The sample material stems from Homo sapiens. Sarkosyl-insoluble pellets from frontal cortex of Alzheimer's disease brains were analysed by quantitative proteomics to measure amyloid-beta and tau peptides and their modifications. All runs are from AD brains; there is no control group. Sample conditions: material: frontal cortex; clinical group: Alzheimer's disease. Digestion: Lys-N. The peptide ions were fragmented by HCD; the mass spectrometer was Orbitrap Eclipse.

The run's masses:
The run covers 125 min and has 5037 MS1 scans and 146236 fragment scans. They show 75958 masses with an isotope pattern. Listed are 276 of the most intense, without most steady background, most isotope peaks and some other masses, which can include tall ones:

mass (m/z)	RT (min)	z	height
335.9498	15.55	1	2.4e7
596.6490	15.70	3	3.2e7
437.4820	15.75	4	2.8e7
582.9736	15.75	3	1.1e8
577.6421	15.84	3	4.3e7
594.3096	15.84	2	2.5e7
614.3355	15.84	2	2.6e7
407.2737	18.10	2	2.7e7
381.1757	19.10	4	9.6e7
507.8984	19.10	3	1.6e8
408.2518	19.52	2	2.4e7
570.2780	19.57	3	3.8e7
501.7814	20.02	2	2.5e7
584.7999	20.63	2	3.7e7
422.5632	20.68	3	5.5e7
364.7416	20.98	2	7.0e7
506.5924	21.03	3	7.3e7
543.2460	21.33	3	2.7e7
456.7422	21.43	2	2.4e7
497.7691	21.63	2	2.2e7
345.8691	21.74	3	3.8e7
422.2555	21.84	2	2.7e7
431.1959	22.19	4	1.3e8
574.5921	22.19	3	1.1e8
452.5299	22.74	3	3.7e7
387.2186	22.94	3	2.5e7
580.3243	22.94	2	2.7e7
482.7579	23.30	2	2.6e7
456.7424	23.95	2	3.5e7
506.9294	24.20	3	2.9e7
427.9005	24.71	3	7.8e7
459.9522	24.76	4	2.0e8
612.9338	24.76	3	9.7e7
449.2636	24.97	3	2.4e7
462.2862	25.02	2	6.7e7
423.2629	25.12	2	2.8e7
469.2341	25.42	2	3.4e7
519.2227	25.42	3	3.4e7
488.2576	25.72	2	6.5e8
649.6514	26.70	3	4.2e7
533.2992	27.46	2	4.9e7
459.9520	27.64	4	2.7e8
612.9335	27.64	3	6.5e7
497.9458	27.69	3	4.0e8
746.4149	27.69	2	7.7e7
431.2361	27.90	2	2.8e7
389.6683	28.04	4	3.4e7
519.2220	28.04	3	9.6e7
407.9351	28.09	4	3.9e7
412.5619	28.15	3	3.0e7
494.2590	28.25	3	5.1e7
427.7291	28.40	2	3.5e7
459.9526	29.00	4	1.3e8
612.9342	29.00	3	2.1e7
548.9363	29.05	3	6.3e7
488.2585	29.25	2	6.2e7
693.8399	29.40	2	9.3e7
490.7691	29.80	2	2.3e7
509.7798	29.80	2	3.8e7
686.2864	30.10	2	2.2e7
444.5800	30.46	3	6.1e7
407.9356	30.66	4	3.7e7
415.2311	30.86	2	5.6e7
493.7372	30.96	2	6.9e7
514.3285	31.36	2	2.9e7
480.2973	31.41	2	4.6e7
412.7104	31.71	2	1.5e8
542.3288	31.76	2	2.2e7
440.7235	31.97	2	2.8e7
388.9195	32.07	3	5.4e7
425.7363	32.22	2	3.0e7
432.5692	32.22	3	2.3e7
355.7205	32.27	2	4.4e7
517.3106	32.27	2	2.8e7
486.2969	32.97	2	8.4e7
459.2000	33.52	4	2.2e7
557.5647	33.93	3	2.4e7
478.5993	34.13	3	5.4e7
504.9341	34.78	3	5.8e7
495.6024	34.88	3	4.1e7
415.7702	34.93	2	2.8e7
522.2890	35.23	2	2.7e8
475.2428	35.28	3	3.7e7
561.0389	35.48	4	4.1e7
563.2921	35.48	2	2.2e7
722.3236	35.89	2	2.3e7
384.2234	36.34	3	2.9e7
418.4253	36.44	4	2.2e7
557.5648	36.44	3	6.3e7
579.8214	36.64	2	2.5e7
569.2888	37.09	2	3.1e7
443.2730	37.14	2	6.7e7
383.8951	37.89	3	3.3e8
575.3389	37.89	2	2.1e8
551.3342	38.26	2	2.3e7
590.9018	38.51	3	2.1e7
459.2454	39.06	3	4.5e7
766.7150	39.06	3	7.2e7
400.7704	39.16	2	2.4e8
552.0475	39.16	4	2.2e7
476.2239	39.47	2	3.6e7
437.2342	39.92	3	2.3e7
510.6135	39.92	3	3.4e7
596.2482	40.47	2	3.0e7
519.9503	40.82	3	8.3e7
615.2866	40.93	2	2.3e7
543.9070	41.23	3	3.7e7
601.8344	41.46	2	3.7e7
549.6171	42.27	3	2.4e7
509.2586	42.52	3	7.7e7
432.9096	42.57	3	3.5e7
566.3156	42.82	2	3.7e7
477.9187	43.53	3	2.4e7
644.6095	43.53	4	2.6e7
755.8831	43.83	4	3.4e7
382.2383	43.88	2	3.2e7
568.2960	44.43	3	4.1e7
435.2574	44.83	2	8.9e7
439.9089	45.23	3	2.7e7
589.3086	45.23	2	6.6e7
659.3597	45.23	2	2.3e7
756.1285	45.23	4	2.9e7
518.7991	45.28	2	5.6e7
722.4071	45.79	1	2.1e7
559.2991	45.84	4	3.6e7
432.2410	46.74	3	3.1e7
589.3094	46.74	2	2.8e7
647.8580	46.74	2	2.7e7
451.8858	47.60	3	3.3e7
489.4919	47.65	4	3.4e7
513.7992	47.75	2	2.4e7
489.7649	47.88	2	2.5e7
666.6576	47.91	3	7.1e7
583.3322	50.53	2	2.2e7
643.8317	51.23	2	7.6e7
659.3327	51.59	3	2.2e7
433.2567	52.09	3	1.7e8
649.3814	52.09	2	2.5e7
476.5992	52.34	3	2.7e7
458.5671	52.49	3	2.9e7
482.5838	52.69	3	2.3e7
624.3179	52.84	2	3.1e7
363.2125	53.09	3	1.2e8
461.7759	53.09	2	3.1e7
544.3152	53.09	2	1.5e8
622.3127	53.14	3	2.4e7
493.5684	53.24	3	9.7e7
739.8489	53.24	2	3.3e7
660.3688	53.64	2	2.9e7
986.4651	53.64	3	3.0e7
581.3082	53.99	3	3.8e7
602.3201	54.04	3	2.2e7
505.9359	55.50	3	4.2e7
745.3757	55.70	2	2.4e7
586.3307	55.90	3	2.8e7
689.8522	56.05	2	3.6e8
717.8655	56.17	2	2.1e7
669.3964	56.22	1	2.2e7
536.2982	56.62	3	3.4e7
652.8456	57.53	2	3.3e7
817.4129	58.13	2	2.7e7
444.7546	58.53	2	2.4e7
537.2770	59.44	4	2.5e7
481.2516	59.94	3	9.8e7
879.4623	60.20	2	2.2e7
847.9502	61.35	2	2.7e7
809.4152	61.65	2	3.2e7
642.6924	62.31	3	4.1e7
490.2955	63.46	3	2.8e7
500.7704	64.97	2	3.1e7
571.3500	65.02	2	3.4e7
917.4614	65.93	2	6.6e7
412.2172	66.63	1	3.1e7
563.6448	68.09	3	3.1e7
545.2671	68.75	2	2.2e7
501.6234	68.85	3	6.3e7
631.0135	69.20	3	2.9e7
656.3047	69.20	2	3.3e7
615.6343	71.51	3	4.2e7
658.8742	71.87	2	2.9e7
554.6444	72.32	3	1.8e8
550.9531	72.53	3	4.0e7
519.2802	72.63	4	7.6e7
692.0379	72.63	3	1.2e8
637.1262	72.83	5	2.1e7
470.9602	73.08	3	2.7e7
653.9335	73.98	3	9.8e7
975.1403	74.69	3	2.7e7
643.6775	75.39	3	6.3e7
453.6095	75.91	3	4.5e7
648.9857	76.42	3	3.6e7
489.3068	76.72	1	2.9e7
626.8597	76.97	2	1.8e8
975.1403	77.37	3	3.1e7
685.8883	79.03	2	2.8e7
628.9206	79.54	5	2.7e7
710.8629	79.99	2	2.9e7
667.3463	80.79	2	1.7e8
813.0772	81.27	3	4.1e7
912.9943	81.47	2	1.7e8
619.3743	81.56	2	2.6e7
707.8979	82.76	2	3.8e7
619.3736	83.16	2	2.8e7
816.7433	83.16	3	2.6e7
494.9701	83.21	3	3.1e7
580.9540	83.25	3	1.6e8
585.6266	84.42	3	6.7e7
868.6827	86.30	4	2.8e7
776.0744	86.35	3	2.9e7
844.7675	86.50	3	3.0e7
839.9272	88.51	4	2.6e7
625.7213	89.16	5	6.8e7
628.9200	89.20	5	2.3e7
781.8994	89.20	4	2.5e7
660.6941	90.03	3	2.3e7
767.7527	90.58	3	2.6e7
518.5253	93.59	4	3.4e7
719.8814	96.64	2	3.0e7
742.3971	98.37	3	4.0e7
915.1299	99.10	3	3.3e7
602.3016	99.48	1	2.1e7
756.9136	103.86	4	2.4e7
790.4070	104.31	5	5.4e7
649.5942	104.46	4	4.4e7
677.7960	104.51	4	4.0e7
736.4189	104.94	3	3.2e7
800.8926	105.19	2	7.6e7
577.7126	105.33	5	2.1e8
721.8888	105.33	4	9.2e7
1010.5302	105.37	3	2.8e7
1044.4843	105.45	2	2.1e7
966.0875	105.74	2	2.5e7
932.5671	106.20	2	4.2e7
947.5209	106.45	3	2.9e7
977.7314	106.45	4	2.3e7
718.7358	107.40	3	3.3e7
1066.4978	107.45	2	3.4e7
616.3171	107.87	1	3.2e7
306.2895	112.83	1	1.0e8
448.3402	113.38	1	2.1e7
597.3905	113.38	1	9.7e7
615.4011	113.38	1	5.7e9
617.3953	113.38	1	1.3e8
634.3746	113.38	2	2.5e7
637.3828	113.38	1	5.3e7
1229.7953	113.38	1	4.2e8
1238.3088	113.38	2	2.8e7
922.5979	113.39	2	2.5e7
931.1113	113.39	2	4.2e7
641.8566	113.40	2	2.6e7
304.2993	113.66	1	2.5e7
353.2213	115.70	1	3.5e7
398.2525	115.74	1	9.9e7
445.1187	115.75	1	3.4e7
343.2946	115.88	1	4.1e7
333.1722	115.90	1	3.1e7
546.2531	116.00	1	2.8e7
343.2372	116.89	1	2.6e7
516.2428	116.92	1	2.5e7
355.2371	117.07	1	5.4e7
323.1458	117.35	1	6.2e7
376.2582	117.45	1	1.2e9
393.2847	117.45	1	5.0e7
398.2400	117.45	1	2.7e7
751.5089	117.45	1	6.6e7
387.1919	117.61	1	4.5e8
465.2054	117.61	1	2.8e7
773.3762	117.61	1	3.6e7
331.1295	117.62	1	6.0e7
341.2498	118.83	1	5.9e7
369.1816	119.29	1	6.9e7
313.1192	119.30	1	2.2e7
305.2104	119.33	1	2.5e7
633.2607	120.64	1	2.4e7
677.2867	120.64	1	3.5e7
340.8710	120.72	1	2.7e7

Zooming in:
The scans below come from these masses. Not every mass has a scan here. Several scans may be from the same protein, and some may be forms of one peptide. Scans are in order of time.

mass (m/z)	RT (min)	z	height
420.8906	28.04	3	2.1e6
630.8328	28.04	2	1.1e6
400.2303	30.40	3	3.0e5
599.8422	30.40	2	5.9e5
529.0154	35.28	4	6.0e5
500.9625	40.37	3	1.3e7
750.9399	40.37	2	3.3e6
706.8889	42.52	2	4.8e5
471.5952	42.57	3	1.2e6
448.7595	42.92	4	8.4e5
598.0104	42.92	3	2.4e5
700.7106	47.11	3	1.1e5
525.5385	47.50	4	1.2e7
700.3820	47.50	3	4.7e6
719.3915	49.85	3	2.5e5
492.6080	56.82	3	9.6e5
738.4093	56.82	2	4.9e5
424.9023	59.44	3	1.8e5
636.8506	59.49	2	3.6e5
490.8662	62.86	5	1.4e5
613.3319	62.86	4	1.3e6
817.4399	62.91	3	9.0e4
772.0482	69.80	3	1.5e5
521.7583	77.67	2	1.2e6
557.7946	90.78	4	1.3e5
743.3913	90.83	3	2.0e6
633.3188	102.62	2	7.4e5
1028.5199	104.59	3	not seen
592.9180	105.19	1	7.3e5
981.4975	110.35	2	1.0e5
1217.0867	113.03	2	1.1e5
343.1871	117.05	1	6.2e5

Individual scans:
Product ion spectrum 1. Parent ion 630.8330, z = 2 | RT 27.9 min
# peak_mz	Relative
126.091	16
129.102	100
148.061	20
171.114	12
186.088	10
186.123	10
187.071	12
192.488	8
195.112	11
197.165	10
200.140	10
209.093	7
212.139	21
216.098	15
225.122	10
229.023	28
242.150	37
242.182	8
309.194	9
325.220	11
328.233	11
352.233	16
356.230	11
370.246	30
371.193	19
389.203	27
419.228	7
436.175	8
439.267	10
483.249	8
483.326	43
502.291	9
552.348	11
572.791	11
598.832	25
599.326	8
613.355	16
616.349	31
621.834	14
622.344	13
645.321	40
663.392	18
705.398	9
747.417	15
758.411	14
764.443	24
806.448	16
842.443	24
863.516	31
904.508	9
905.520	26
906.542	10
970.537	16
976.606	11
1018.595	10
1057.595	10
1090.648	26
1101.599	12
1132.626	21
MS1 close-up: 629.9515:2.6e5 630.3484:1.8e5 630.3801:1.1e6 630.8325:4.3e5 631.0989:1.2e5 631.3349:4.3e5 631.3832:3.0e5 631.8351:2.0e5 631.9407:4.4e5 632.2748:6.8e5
Ranking:
1) KGGIM(+15.99)LPEKSQG (0.99)
From: 10 kDa heat shock protein, mitochondrial (HSPE1, P61604)
Identified fragments: 186.09 (y2-H2O+); 186.12 (b2+); 187.07 (y2-NH3+); 328.23 (a4+); 356.23 (b4+); 371.19 (y7-NH3++); 419.23 (y4+); 439.27 (b5-CH4SO+); 552.35 (b6-CH4SO+); 598.83 (precursor-CH4SO++); 599.33 (b6-NH3+); 616.35 (b6+); 621.83 (precursor-H2O++); 645.32 (y6+); 758.41 (y7+); 842.44 (b8+); 906.54 (b9-CH4SO+); 970.54 (b9+)

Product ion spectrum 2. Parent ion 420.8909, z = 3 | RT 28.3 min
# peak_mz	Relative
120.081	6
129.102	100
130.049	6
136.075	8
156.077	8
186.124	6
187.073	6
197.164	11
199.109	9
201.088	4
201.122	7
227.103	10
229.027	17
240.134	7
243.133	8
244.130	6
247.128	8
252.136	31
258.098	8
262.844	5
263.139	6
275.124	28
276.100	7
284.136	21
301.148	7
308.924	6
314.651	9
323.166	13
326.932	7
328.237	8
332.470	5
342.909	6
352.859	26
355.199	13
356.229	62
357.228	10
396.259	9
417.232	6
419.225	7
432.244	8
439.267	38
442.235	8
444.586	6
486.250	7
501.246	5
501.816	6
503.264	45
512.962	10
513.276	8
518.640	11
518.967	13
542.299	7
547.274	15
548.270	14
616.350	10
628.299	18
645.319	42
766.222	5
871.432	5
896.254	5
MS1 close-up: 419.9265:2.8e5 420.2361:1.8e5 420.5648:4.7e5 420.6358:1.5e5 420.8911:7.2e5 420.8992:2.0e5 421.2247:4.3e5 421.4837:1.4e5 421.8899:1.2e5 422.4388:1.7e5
The same neutral mass as scan 1, at another charge and at about the same time. Recurring here: that scan's b2+, b4+, b6+, y4+ and y6+.
Ranking:
1) KGGIM(+15.99)LPEKSQG (0.99)
From: 10 kDa heat shock protein, mitochondrial (HSPE1, P61604)
Identified fragments: 186.12 (b2+); 187.07 (y2-NH3+); 243.13 (b5-H2O++); 252.14 (b5++); 314.65 (y6-NH3++); 323.17 (y6++); 328.24 (a4+); 355.20 (internal-PEK); 356.23 (b4+); 419.23 (y4+); 439.27 (b5-CH4SO+); 503.26 (b5+); 548.27 (y5+); 616.35 (b6+); 628.30 (y6-NH3+); 645.32 (y6+)

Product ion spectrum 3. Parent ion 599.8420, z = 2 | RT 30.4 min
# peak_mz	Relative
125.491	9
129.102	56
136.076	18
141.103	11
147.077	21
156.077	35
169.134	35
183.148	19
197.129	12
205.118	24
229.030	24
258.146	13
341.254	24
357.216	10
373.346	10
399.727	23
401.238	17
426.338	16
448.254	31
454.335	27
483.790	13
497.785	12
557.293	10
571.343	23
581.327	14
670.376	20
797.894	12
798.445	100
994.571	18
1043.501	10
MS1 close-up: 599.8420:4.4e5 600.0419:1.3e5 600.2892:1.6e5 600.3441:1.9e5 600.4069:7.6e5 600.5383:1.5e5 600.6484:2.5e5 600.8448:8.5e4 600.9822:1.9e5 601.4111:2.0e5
Ranking:
1) KGKGGEIQPVSV (0.90)
From: 10 kDa heat shock protein, mitochondrial (HSPE1, P61604)
Identified fragments: 205.12 (y2+); 399.73 (b8++); 401.24 (y4+); 448.25 (b9++); 497.79 (b10++); 670.38 (b7+); 798.45 (b8+); 994.57 (b10+)

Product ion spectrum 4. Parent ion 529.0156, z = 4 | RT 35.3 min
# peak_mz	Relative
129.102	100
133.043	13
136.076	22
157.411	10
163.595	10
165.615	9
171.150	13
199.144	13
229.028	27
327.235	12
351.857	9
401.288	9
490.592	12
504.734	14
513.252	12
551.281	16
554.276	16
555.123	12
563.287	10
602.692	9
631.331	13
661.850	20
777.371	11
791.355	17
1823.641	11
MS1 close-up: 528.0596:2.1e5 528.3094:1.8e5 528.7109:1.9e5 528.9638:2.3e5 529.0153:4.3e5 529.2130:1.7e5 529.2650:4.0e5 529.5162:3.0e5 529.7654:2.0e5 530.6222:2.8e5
Ranking:
1) KVVGC(+57.02)SC(+57.02)VVVKDYGKESQA (0.60)
2) something else (0.40)
From: Small ribosomal subunit protein eS12 (RPS12, P25398), if the peptide is right
Identified fragments: 133.04 (Imm-C(cam)); 136.08 (Imm-Y); 327.24 (b3+); 504.73 (y9-NH3++); 513.25 (y9++); 554.28 (y10-NH3++); 631.33 (b6+); 661.85 (y12++); 791.36 (b7+)

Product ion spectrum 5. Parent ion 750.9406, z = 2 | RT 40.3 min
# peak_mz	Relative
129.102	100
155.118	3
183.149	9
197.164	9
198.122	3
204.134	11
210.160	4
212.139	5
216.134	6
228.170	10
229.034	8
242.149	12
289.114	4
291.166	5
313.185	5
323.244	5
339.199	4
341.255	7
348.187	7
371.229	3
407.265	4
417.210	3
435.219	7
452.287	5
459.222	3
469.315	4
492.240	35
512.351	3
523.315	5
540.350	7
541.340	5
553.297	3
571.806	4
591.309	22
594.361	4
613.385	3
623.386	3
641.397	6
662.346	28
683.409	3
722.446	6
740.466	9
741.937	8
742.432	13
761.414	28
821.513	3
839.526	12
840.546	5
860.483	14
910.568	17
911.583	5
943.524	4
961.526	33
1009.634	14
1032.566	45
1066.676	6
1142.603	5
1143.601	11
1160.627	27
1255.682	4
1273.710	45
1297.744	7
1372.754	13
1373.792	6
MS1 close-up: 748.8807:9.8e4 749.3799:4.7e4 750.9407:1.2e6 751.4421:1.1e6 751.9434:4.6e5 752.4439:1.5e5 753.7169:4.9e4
Ranking:
1) KVLQATVVAVGSGSKG (0.99)
From: 10 kDa heat shock protein, mitochondrial (HSPE1, P61604)
Identified fragments: 198.12 (internal-SK-H2O); 204.13 (y2+); 210.16 (b2-H2O+); 216.13 (internal-SK); 228.17 (b2+); 242.15 (internal-LQ); 289.11 (internal-GSGS); 291.17 (y3+); 313.19 (internal-LQA); 323.24 (b3-H2O+); 341.26 (b3+); 348.19 (y4+); 371.23 (internal-ATVV); 417.21 (y5-H2O+); 435.22 (y5+); 452.29 (b4-NH3+); 469.32 (b4+); 492.24 (y6+); 512.35 (a5+); 540.35 (b5+); 571.81 (y13-H2O++); 591.31 (y7+); 623.39 (b6-H2O+); 641.40 (b6+); 662.35 (y8+); 740.47 (b7+); 741.94 (precursor-H2O++); 742.43 (precursor-NH3++); 761.41 (y9+); 839.53 (b8+); 860.48 (y10+); 910.57 (b9+); 943.52 (y11-H2O+); 961.53 (y11+); 1009.63 (b10+); 1032.57 (y12+); 1143.60 (y13-NH3+); 1160.63 (y13+); 1273.71 (y14+); 1297.74 (b14+)

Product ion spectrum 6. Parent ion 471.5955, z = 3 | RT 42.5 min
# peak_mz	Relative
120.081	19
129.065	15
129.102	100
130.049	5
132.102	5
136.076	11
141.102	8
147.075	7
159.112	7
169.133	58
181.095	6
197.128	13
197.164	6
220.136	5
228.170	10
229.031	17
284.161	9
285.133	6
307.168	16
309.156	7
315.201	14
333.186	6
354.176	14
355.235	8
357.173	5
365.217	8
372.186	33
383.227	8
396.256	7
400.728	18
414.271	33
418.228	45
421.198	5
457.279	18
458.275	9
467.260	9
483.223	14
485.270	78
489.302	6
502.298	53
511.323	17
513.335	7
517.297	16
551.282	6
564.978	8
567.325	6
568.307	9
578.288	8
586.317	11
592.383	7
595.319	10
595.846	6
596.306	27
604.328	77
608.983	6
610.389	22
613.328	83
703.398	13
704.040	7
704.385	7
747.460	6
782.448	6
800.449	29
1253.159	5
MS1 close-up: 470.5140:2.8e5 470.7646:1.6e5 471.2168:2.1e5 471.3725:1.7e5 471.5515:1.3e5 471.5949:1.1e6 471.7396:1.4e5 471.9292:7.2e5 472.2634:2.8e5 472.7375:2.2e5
Ranking:
1) KGGEIQPVSVKVGD (0.99)
From: 10 kDa heat shock protein, mitochondrial (HSPE1, P61604)
Identified fragments: 169.13 (internal-PV-CO); 197.13 (internal-PV); 228.17 (internal-VK); 284.16 (internal-PVS); 307.17 (b6++); 315.20 (internal-SVK); 354.18 (b4-H2O+); 357.17 (internal-GGEI); 372.19 (b4+); 383.23 (internal-PVSV); 400.73 (y8++); 414.27 (internal-VSVK); 418.23 (y4+); 457.28 (a5+); 467.26 (b5-H2O+); 485.27 (b5+); 511.32 (internal-PVSVK); 517.30 (y5+); 586.32 (y6-H2O+); 595.32 (b6-H2O+); 596.31 (b6-NH3+); 604.33 (y6+); 610.39 (internal-PVSVKV); 613.33 (b6+); 703.40 (y7+); 800.45 (y8+)

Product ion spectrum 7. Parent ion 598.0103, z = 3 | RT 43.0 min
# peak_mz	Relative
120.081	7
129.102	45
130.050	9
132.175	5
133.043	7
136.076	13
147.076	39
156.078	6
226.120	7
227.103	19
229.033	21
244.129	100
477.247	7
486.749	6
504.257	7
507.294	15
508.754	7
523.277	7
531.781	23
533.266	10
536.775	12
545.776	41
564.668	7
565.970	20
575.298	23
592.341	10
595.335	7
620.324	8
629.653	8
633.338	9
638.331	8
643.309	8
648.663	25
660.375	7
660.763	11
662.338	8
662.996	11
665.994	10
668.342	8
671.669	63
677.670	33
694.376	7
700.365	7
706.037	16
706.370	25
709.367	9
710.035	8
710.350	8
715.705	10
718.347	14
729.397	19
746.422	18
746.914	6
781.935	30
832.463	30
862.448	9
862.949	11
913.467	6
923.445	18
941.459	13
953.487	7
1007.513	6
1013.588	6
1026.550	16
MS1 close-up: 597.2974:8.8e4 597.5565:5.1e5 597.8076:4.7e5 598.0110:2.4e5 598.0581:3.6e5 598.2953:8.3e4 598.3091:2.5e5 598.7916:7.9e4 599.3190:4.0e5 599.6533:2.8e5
Ranking:
1) KTALIHDGLARGIREAA (0.90)
From: Small ribosomal subunit protein eS12 (RPS12, P25398)
Identified fragments: 507.29 (y10++); 633.34 (y12++); 746.42 (y14++); 781.94 (y15++); 832.46 (y16++); 1013.59 (y10+)

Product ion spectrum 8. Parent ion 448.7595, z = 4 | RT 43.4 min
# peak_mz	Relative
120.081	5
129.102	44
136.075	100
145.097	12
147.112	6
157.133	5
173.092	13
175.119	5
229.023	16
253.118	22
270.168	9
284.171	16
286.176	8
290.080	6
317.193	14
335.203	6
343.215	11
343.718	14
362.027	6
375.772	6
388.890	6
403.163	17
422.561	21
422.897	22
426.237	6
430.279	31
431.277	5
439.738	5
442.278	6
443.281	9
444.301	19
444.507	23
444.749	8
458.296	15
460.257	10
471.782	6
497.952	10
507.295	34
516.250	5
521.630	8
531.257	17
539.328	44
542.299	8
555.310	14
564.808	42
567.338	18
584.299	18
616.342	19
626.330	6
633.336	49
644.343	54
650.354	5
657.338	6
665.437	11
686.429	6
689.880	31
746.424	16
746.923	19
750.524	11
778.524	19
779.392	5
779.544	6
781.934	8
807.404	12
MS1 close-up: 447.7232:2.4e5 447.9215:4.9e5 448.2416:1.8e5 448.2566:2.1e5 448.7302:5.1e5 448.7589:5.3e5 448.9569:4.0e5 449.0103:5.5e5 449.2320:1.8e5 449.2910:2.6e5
The same neutral mass as scan 7, at another charge and at about the same time. Shared peaks include that scan's y10++, y12++, y14++ and y15++.
Ranking:
1) KTALIHDGLARGIREAA (0.99)
From: Small ribosomal subunit protein eS12 (RPS12, P25398)
Identified fragments: 286.18 (internal-TAL); 422.56 (y12+++); 422.90 (y12+++ iso1); 444.51 (precursor-NH3++++); 460.26 (y13+++); 497.95 (y14+++); 507.30 (y10++); 521.63 (y15+++); 542.30 (y5-NH3+); 555.31 (y16+++); 564.81 (y11++); 616.34 (y6+); 633.34 (y12++); 689.88 (y13++); 746.42 (y14++); 746.92 (y14++ iso1); 781.93 (y15++)
Apparently also in the isolation window: KVRLPALHIAAR, 3+, precursor 448.96. Ions: 175.12 (y1+); 317.19 (y3+); 430.28 (y4+); 567.34 (y5+); 778.52 (b7+)

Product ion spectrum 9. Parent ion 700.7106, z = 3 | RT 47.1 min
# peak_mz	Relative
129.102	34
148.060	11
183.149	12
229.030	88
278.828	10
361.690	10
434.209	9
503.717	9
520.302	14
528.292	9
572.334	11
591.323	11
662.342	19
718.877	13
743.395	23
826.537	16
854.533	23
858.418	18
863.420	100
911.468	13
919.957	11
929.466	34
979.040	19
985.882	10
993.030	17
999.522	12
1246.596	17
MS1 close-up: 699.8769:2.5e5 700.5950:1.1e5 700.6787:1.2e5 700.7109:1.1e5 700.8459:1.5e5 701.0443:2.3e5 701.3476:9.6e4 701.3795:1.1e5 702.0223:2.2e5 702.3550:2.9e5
Ranking:
1) KVRIQTQPGYAN(+0.98)TLRDAAP (0.90)
From: Solute carrier family 25 member 3 (SLC25A3, Q00325)
Identified fragments: 743.40 (y7+); 854.53 (b7+); 858.42 (y8+); 911.47 (y9-H2O+); 929.47 (y9+); 993.03 (b18++); 1246.60 (y12+)

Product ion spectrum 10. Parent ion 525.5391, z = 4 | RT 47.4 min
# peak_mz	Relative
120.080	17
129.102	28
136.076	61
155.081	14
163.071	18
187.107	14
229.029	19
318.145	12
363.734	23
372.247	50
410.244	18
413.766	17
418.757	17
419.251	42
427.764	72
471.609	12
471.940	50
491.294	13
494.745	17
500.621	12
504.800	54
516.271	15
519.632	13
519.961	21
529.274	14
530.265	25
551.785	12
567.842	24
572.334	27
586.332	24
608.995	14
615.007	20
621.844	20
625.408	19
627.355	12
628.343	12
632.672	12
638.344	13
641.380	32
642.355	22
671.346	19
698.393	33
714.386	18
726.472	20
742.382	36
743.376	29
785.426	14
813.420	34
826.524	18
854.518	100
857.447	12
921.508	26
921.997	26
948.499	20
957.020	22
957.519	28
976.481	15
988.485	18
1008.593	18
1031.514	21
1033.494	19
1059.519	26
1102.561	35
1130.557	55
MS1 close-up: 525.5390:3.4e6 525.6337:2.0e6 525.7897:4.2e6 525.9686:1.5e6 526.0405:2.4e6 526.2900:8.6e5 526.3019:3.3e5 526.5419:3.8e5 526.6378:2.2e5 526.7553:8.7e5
Ranking:
1) KVRIQTQPGYANTLRDAAP (0.99)
From: Solute carrier family 25 member 3 (SLC25A3, Q00325)
Identified fragments: 136.08 (Imm-Y); 155.08 (internal-PG); 187.11 (y2+); 318.15 (internal-PGY); 363.73 (b6++); 418.76 (b7-H2O++); 419.25 (b7-NH3++); 427.76 (b7++); 504.80 (b9++); 529.27 (y5+); 586.33 (b10++); 621.84 (b11++); 625.41 (b5+); 638.34 (b17+++); 642.36 (y6+); 826.52 (a7+); 854.52 (b7+); 857.45 (y8+); 921.51 (b16++); 948.50 (b17-NH3++); 957.02 (b17++); 957.52 (b17++ iso1); 1008.59 (b9+); 1130.56 (y11-H2O+)

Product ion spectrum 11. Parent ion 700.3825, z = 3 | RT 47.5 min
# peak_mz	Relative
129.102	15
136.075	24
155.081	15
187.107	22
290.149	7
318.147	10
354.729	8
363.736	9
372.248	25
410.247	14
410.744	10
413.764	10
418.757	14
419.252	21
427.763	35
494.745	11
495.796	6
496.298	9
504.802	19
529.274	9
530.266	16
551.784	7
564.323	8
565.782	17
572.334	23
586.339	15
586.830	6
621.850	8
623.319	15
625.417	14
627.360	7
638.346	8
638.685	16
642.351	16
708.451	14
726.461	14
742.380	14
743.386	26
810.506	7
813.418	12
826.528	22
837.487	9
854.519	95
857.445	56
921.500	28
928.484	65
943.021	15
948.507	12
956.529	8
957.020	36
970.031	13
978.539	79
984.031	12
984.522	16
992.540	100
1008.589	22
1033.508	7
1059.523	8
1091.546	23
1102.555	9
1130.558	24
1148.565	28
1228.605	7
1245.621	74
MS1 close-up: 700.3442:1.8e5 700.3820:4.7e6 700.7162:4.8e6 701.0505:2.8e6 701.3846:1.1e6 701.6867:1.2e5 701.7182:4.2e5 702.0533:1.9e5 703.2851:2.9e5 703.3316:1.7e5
Same neutral mass as scan 10, in a different charge state and at about the same time. Shared peaks include that scan's b9++, b11++, b16++, b17++, y2+, y5+, y6+ and y8+.
Ranking:
1) KVRIQTQPGYANTLRDAAP (0.99)
From: Solute carrier family 25 member 3 (SLC25A3, Q00325)
Identified fragments: 136.08 (Imm-Y); 155.08 (internal-PG); 187.11 (y2+); 318.15 (internal-PGY); 354.73 (b6-H2O++); 363.74 (b6++); 418.76 (b7-H2O++); 419.25 (b7-NH3++); 427.76 (b7++); 495.80 (b9-H2O++); 504.80 (b9++); 529.27 (y5+); 565.78 (y11-H2O++); 621.85 (b11++); 623.32 (y12++); 625.42 (b5+); 642.35 (y6+); 708.45 (b6-H2O+); 726.46 (b6+); 826.53 (a7+); 837.49 (b7-NH3+); 854.52 (b7+); 857.45 (y8+); 921.50 (b16++); 928.48 (y9+); 948.51 (b17-NH3++); 957.02 (b17++); 984.03 (b18-NH3++); 992.54 (b18++); 1008.59 (b9+); 1091.55 (y10+); 1130.56 (y11-H2O+); 1148.57 (y11+); 1245.62 (y12+)

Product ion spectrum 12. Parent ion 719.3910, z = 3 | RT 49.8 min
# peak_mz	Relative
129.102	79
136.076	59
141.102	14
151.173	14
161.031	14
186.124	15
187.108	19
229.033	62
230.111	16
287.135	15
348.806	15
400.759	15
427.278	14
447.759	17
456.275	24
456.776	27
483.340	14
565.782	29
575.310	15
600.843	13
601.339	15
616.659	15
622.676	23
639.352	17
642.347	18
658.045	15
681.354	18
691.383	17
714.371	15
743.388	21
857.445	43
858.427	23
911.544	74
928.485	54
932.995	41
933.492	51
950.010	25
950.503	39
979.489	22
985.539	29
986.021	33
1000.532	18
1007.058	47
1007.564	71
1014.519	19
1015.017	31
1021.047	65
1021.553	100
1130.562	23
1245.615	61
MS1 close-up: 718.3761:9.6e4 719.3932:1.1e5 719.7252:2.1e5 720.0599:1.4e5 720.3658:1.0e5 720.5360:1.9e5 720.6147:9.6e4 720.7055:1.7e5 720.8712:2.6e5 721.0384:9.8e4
Ranking:
1) K(+57.02)VRIQTQPGYANTLRDAAP (0.45)
2) (+57.02)-KVRIQTQPGYANTLRDAAP (0.30)
3) something else (0.25)
The fragments leave the site open.
From: Solute carrier family 25 member 3 (SLC25A3, Q00325), if the peptide is right
Identified fragments for the leading candidate: 136.08 (Imm-Y); 187.11 (y2+); 287.14 (internal-ANT); 447.76 (b7-NH3++); 456.28 (b7++); 456.78 (b7++ iso1); 565.78 (y11-H2O++); 642.35 (y6+); 857.45 (y8+); 858.43 (y16++); 911.54 (b7+); 928.49 (y9+); 950.01 (b16++); 950.50 (b16++ iso1); 985.54 (b17++); 986.02 (y18++); 1021.05 (b18++); 1021.55 (b18++ iso1); 1130.56 (y11-H2O+); 1245.62 (y12+)

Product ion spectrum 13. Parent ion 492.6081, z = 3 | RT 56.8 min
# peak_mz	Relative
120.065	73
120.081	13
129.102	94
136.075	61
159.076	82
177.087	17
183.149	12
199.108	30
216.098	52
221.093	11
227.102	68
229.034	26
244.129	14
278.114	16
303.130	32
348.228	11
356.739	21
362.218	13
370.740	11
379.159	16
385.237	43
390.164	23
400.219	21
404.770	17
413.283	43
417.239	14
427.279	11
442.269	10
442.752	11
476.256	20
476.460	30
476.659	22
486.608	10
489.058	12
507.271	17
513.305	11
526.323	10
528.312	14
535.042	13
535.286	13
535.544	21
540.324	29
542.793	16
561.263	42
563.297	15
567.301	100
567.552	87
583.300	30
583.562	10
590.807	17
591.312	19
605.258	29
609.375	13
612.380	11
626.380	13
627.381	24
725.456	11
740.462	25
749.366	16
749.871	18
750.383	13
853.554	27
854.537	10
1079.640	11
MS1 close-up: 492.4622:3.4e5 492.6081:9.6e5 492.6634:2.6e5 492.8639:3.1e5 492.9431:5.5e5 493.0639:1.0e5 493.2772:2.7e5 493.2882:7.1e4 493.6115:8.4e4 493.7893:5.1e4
Ranking:
1) KVGDKVLLPEYGGT (0.99)
From: 10 kDa heat shock protein, mitochondrial (HSPE1, P61604)
Identified fragments: 120.07 (y1+); 136.08 (Imm-Y); 159.08 (y2-H2O+); 177.09 (y2+); 216.10 (y3-H2O+); 278.11 (internal-YGG); 362.22 (b7-NH3++); 370.74 (b7++); 379.16 (y4-H2O+); 390.16 (internal-PEY); 400.22 (b4+); 427.28 (b8++); 486.61 (precursor-H2O+++); 528.31 (b5+); 540.32 (b10++); 605.26 (y6-H2O+); 609.38 (b6-H2O+); 627.38 (b6+); 740.46 (b7+); 853.55 (b8+); 1079.64 (b10+)

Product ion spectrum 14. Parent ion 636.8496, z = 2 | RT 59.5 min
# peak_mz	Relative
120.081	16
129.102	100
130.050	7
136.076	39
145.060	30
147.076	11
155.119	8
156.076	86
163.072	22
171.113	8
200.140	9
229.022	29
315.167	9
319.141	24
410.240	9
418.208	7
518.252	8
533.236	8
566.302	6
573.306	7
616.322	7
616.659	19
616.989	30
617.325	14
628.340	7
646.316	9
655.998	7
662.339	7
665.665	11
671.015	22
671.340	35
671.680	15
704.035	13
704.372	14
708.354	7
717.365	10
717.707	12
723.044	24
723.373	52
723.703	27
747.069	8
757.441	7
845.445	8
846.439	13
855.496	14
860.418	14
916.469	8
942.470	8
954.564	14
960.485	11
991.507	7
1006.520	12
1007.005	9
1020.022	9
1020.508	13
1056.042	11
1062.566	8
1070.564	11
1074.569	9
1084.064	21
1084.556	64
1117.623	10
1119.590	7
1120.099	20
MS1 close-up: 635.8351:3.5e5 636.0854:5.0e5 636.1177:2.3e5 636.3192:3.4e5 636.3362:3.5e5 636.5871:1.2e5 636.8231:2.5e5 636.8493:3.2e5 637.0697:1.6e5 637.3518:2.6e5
Ranking:
1) KALNSIIDVYH (0.99)
From: Protein S100-A8 (S100A8, P05109)
Identified fragments: 136.08 (Imm-Y); 156.08 (y1+); 200.14 (b2+); 315.17 (internal-LNS); 319.14 (y2+); 410.24 (b4-NH3+); 418.21 (y3+); 533.24 (y4+); 628.34 (precursor-NH3++); 646.32 (y5+); 846.44 (y7+); 855.50 (b8+); 942.47 (y8-H2O+); 954.56 (b9+); 960.49 (y8+); 1117.62 (b10+)

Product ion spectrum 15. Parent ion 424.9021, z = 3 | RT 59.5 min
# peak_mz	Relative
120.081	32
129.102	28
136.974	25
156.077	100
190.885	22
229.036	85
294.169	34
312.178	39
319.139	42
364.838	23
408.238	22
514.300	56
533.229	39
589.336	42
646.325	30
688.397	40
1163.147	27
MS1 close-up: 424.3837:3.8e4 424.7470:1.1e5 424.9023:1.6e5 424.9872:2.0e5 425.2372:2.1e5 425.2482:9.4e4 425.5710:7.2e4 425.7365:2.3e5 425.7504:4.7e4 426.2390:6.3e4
Same neutral mass as scan 14, in a different charge state and at about the same time. Shared peaks include that scan's y1+, y2+, y4+ and y5+.
Ranking:
1) KALNSIIDVYH (0.99)
From: Protein S100-A8 (S100A8, P05109)
Identified fragments: 156.08 (y1+); 319.14 (y2+); 514.30 (b5+); 533.23 (y4+); 646.33 (y5+)

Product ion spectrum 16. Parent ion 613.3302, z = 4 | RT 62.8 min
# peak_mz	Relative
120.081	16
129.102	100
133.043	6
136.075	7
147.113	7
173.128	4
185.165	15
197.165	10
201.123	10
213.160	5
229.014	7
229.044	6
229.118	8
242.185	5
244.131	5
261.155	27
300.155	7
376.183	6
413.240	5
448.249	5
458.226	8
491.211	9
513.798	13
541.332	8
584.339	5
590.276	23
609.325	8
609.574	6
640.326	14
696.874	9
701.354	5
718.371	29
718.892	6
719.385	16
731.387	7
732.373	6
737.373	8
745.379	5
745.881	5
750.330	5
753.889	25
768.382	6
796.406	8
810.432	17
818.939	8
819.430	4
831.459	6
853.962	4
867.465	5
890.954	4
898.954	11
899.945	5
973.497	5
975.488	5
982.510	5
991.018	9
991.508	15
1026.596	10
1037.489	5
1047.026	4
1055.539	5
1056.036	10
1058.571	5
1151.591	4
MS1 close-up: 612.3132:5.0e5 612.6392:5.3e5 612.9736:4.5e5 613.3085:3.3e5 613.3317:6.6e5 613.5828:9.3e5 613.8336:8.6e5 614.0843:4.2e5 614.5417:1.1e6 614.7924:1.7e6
Ranking:
1) KLVEALC(+57.02)AEHQINLIKVDDNK (0.99)
From: Small ribosomal subunit protein eS12 (RPS12, P25398)
Identified fragments: 129.10 (y1-H2O+); 133.04 (Imm-C(cam)); 147.11 (y1+); 185.17 (internal-LV-CO); 201.12 (internal-VE-CO); 213.16 (internal-LV); 229.12 (internal-VE); 242.19 (b2+); 244.13 (y2-NH3+); 261.16 (y2+); 300.16 (internal-VEA); 376.18 (y3+); 413.24 (internal-LVEA); 458.23 (internal-KVDD); 491.21 (y4+); 541.33 (b5+); 590.28 (y5+); 640.33 (b11++); 696.87 (b12++); 701.35 (y6-NH3+); 718.37 (y6+); 718.89 (y12++); 745.38 (b13-NH3++); 745.88 (b13-NH3++ iso1); 753.89 (b13++); 810.43 (b14++); 818.94 (y14++); 831.46 (y7+); 867.47 (b8-H2O+); 898.95 (y15++); 982.51 (y17-NH3++); 991.02 (y17++); 1047.03 (y18-NH3++); 1055.54 (y18++); 1056.04 (y18++ iso1); 1058.57 (y9+); 1151.59 (b10+)

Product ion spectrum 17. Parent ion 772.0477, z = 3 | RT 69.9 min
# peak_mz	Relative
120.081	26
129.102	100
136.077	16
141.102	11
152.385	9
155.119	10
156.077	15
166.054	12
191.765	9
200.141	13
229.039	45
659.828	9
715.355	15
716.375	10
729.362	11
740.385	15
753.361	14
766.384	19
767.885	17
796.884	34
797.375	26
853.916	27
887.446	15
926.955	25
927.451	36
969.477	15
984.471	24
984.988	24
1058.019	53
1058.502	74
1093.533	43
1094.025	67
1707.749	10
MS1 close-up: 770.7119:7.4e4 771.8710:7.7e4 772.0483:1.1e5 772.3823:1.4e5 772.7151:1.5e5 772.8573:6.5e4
Ranking:
1) KAFDFLSEETEASLASRREQ (0.90)
From: C-Jun-amino-terminal kinase-interacting protein 4 (SPAG9, O60271)
Identified fragments: 120.08 (Imm-F); 200.14 (b2+); 729.36 (y6-NH3+); 753.36 (y13++); 766.38 (precursor-NH3+++); 796.88 (y14++); 926.96 (y16++); 927.45 (y16++ iso1); 984.47 (y17++); 1058.02 (y18++); 1093.53 (y19++); 1094.03 (y19++ iso1)

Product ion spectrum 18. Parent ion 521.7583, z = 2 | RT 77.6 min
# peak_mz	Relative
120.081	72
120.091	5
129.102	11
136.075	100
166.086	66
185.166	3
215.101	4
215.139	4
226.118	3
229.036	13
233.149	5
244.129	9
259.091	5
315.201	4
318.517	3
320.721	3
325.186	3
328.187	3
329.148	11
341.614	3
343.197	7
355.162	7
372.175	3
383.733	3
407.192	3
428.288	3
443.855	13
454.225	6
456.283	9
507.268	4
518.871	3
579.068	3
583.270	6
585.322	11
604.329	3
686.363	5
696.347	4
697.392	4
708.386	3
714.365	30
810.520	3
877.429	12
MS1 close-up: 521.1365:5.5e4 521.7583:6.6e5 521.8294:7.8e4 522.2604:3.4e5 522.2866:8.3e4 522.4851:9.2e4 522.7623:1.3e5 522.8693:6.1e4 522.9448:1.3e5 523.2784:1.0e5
Ranking:
1) KDVIEEYF (0.99)
From: Small ribosomal subunit protein eS12 (RPS12, P25398)
Identified fragments: 120.08 (Imm-F); 136.08 (Imm-Y); 166.09 (y1+); 215.10 (internal-DV); 226.12 (b2-H2O+); 244.13 (b2+); 259.09 (internal-EE); 315.20 (a3+); 325.19 (b3-H2O+); 328.19 (internal-DVI); 329.15 (y2+); 343.20 (b3+); 372.18 (internal-IEE); 428.29 (a4+); 456.28 (b4+); 585.32 (b5+); 714.37 (b6+); 877.43 (b7+)

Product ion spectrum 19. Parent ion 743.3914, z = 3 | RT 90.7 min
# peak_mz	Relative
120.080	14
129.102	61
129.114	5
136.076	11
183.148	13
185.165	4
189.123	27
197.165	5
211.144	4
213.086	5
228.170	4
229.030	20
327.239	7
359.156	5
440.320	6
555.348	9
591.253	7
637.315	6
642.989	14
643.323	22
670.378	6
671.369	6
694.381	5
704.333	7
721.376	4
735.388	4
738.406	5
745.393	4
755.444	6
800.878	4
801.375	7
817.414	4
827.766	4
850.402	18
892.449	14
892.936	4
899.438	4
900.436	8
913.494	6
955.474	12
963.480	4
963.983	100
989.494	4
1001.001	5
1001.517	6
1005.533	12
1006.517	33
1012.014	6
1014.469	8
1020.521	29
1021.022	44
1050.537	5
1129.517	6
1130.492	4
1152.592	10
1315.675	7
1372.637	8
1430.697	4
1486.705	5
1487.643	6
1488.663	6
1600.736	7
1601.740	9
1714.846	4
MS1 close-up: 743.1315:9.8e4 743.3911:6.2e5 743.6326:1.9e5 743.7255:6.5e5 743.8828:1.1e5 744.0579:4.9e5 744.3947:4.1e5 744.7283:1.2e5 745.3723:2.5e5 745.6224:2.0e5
Ranking:
1) KVVLDDKDYFLFRDGDILG (0.99)
From: 10 kDa heat shock protein, mitochondrial (HSPE1, P61604)
Identified fragments: 120.08 (Imm-F); 129.11 (Imm-R); 136.08 (Imm-Y); 189.12 (y2+); 211.14 (b2-NH3+); 228.17 (b2+); 327.24 (b3+); 359.16 (internal-DDK); 440.32 (b4+); 555.35 (b5+); 670.38 (b6+); 745.39 (y7+); 892.45 (y8+); 913.49 (b8+); 955.47 (b16-NH3++); 963.98 (b16++); 1001.00 (y17++); 1005.53 (y9+); 1012.01 (b17-NH3++); 1020.52 (b17++); 1021.02 (b17++ iso1); 1050.54 (y18++); 1152.59 (y10+); 1315.68 (y11+); 1430.70 (y12+)

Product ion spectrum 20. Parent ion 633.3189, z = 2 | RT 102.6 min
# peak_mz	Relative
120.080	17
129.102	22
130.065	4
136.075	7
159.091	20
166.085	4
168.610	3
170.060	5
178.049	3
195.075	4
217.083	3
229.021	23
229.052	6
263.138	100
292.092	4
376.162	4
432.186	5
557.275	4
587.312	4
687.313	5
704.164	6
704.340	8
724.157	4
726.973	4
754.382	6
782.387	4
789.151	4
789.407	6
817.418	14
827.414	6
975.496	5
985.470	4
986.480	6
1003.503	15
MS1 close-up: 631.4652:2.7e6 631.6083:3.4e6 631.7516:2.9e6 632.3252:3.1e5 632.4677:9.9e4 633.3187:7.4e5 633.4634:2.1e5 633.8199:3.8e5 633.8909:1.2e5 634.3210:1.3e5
Ranking:
1) KEANNFLWPF (0.99)
From: Large ribosomal subunit protein uL30 (RPL7, P18124)
Identified fragments: 120.08 (Imm-F); 159.09 (Imm-W); 166.09 (y1+); 263.14 (y2+); 376.16 (internal-NNF); 557.28 (b5+); 687.31 (b6-NH3+); 704.34 (b6+); 817.42 (b7+); 985.47 (b8-H2O+); 986.48 (b8-NH3+); 1003.50 (b8+)

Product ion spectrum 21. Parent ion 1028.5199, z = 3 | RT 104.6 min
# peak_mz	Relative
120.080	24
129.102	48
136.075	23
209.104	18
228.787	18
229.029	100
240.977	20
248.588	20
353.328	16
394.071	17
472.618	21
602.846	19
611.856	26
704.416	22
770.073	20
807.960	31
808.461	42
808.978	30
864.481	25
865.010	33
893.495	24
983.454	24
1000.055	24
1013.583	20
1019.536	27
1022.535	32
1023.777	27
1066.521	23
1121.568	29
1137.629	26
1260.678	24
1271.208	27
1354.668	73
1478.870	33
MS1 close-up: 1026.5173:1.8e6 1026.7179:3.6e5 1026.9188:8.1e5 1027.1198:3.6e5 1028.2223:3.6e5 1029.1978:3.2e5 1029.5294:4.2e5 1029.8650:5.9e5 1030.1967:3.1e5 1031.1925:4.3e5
Ranking: unknown

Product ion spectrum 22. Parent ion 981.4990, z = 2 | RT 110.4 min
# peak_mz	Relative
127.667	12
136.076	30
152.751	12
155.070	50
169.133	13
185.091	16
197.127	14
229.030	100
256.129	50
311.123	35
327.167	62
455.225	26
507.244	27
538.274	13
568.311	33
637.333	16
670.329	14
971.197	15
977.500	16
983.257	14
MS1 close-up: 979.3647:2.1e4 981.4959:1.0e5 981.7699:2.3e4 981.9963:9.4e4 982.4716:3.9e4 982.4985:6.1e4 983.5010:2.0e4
Ranking:
1) (+42.01)-AAAAQLSLTQLSSGNPVYE (0.90)
From: Epidermal growth factor receptor substrate 15 (EPS15, P42566)
Identified fragments: 136.08 (Imm-Y); 169.13 (internal-PV-CO); 185.09 (b2+); 197.13 (internal-PV); 256.13 (b3+); 311.12 (y2+); 327.17 (b4+); 455.23 (b5+); 507.24 (y4+); 568.31 (b6+); 637.33 (b7-H2O+)

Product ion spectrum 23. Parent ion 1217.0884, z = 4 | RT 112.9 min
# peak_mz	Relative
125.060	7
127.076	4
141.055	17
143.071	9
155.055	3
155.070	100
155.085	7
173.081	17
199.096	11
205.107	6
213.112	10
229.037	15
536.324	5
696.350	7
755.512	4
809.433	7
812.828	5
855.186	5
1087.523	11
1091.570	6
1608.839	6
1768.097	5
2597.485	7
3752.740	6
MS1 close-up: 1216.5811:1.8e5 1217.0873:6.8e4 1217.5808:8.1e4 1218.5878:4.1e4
Ranking: no reliable match

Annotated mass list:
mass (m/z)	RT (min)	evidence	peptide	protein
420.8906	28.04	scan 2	KGGIM(+15.99)LPEKSQG	HSPE1
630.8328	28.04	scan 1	KGGIM(+15.99)LPEKSQG	HSPE1
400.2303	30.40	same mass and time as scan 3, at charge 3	KGKGGEIQPVSV	HSPE1
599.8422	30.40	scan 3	KGKGGEIQPVSV	HSPE1
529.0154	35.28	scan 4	KVVGC(+57.02)SC(+57.02)VVVKDYGKESQA (uncertain)	RPS12, if the peptide is right
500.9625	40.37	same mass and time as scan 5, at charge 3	KVLQATVVAVGSGSKG	HSPE1
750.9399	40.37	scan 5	KVLQATVVAVGSGSKG	HSPE1
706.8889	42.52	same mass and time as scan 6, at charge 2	KGGEIQPVSVKVGD	HSPE1
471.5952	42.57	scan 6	KGGEIQPVSVKVGD	HSPE1
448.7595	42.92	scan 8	KTALIHDGLARGIREAA	RPS12
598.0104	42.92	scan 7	KTALIHDGLARGIREAA	RPS12
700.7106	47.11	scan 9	KVRIQTQPGYAN(+0.98)TLRDAAP	SLC25A3
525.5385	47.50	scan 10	KVRIQTQPGYANTLRDAAP	SLC25A3
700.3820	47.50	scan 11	KVRIQTQPGYANTLRDAAP	SLC25A3
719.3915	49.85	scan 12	K(+57.02)VRIQTQPGYANTLRDAAP (only a guess)	SLC25A3, if the peptide is right
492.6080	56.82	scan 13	KVGDKVLLPEYGGT	HSPE1
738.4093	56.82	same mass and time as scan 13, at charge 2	KVGDKVLLPEYGGT	HSPE1
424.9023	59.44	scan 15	KALNSIIDVYH	S100A8
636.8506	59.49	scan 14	KALNSIIDVYH	S100A8
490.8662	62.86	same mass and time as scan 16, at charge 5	KLVEALC(+57.02)AEHQINLIKVDDNK	RPS12
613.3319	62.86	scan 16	KLVEALC(+57.02)AEHQINLIKVDDNK	RPS12
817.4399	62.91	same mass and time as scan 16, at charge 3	KLVEALC(+57.02)AEHQINLIKVDDNK	RPS12
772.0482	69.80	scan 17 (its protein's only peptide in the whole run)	KAFDFLSEETEASLASRREQ	SPAG9 (rests on one peptide)
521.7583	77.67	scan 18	KDVIEEYF	RPS12
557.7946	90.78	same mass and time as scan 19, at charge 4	KVVLDDKDYFLFRDGDILG	HSPE1
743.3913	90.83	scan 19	KVVLDDKDYFLFRDGDILG	HSPE1
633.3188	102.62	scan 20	KEANNFLWPF	RPL7
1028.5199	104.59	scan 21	unassigned	-
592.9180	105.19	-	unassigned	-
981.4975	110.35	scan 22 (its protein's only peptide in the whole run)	(+42.01)-AAAAQLSLTQLSSGNPVYE	EPS15 (rests on one peptide)
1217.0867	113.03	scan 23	unassigned	-
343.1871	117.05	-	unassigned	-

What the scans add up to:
- Scans 1, 2, 3, 5, 6, 13 and 19: 6 peptides of 10 kDa heat shock protein, mitochondrial (HSPE1, P61604). These scans cover residues 28-98 of its 102 residues.
- Scans 7, 8, 16 and 18: 3 peptides of Small ribosomal subunit protein eS12 (RPS12, P25398). These scans cover residues 23-39, 63-83 and 121-128 of its 132 residues. Scan 4 may belong here too.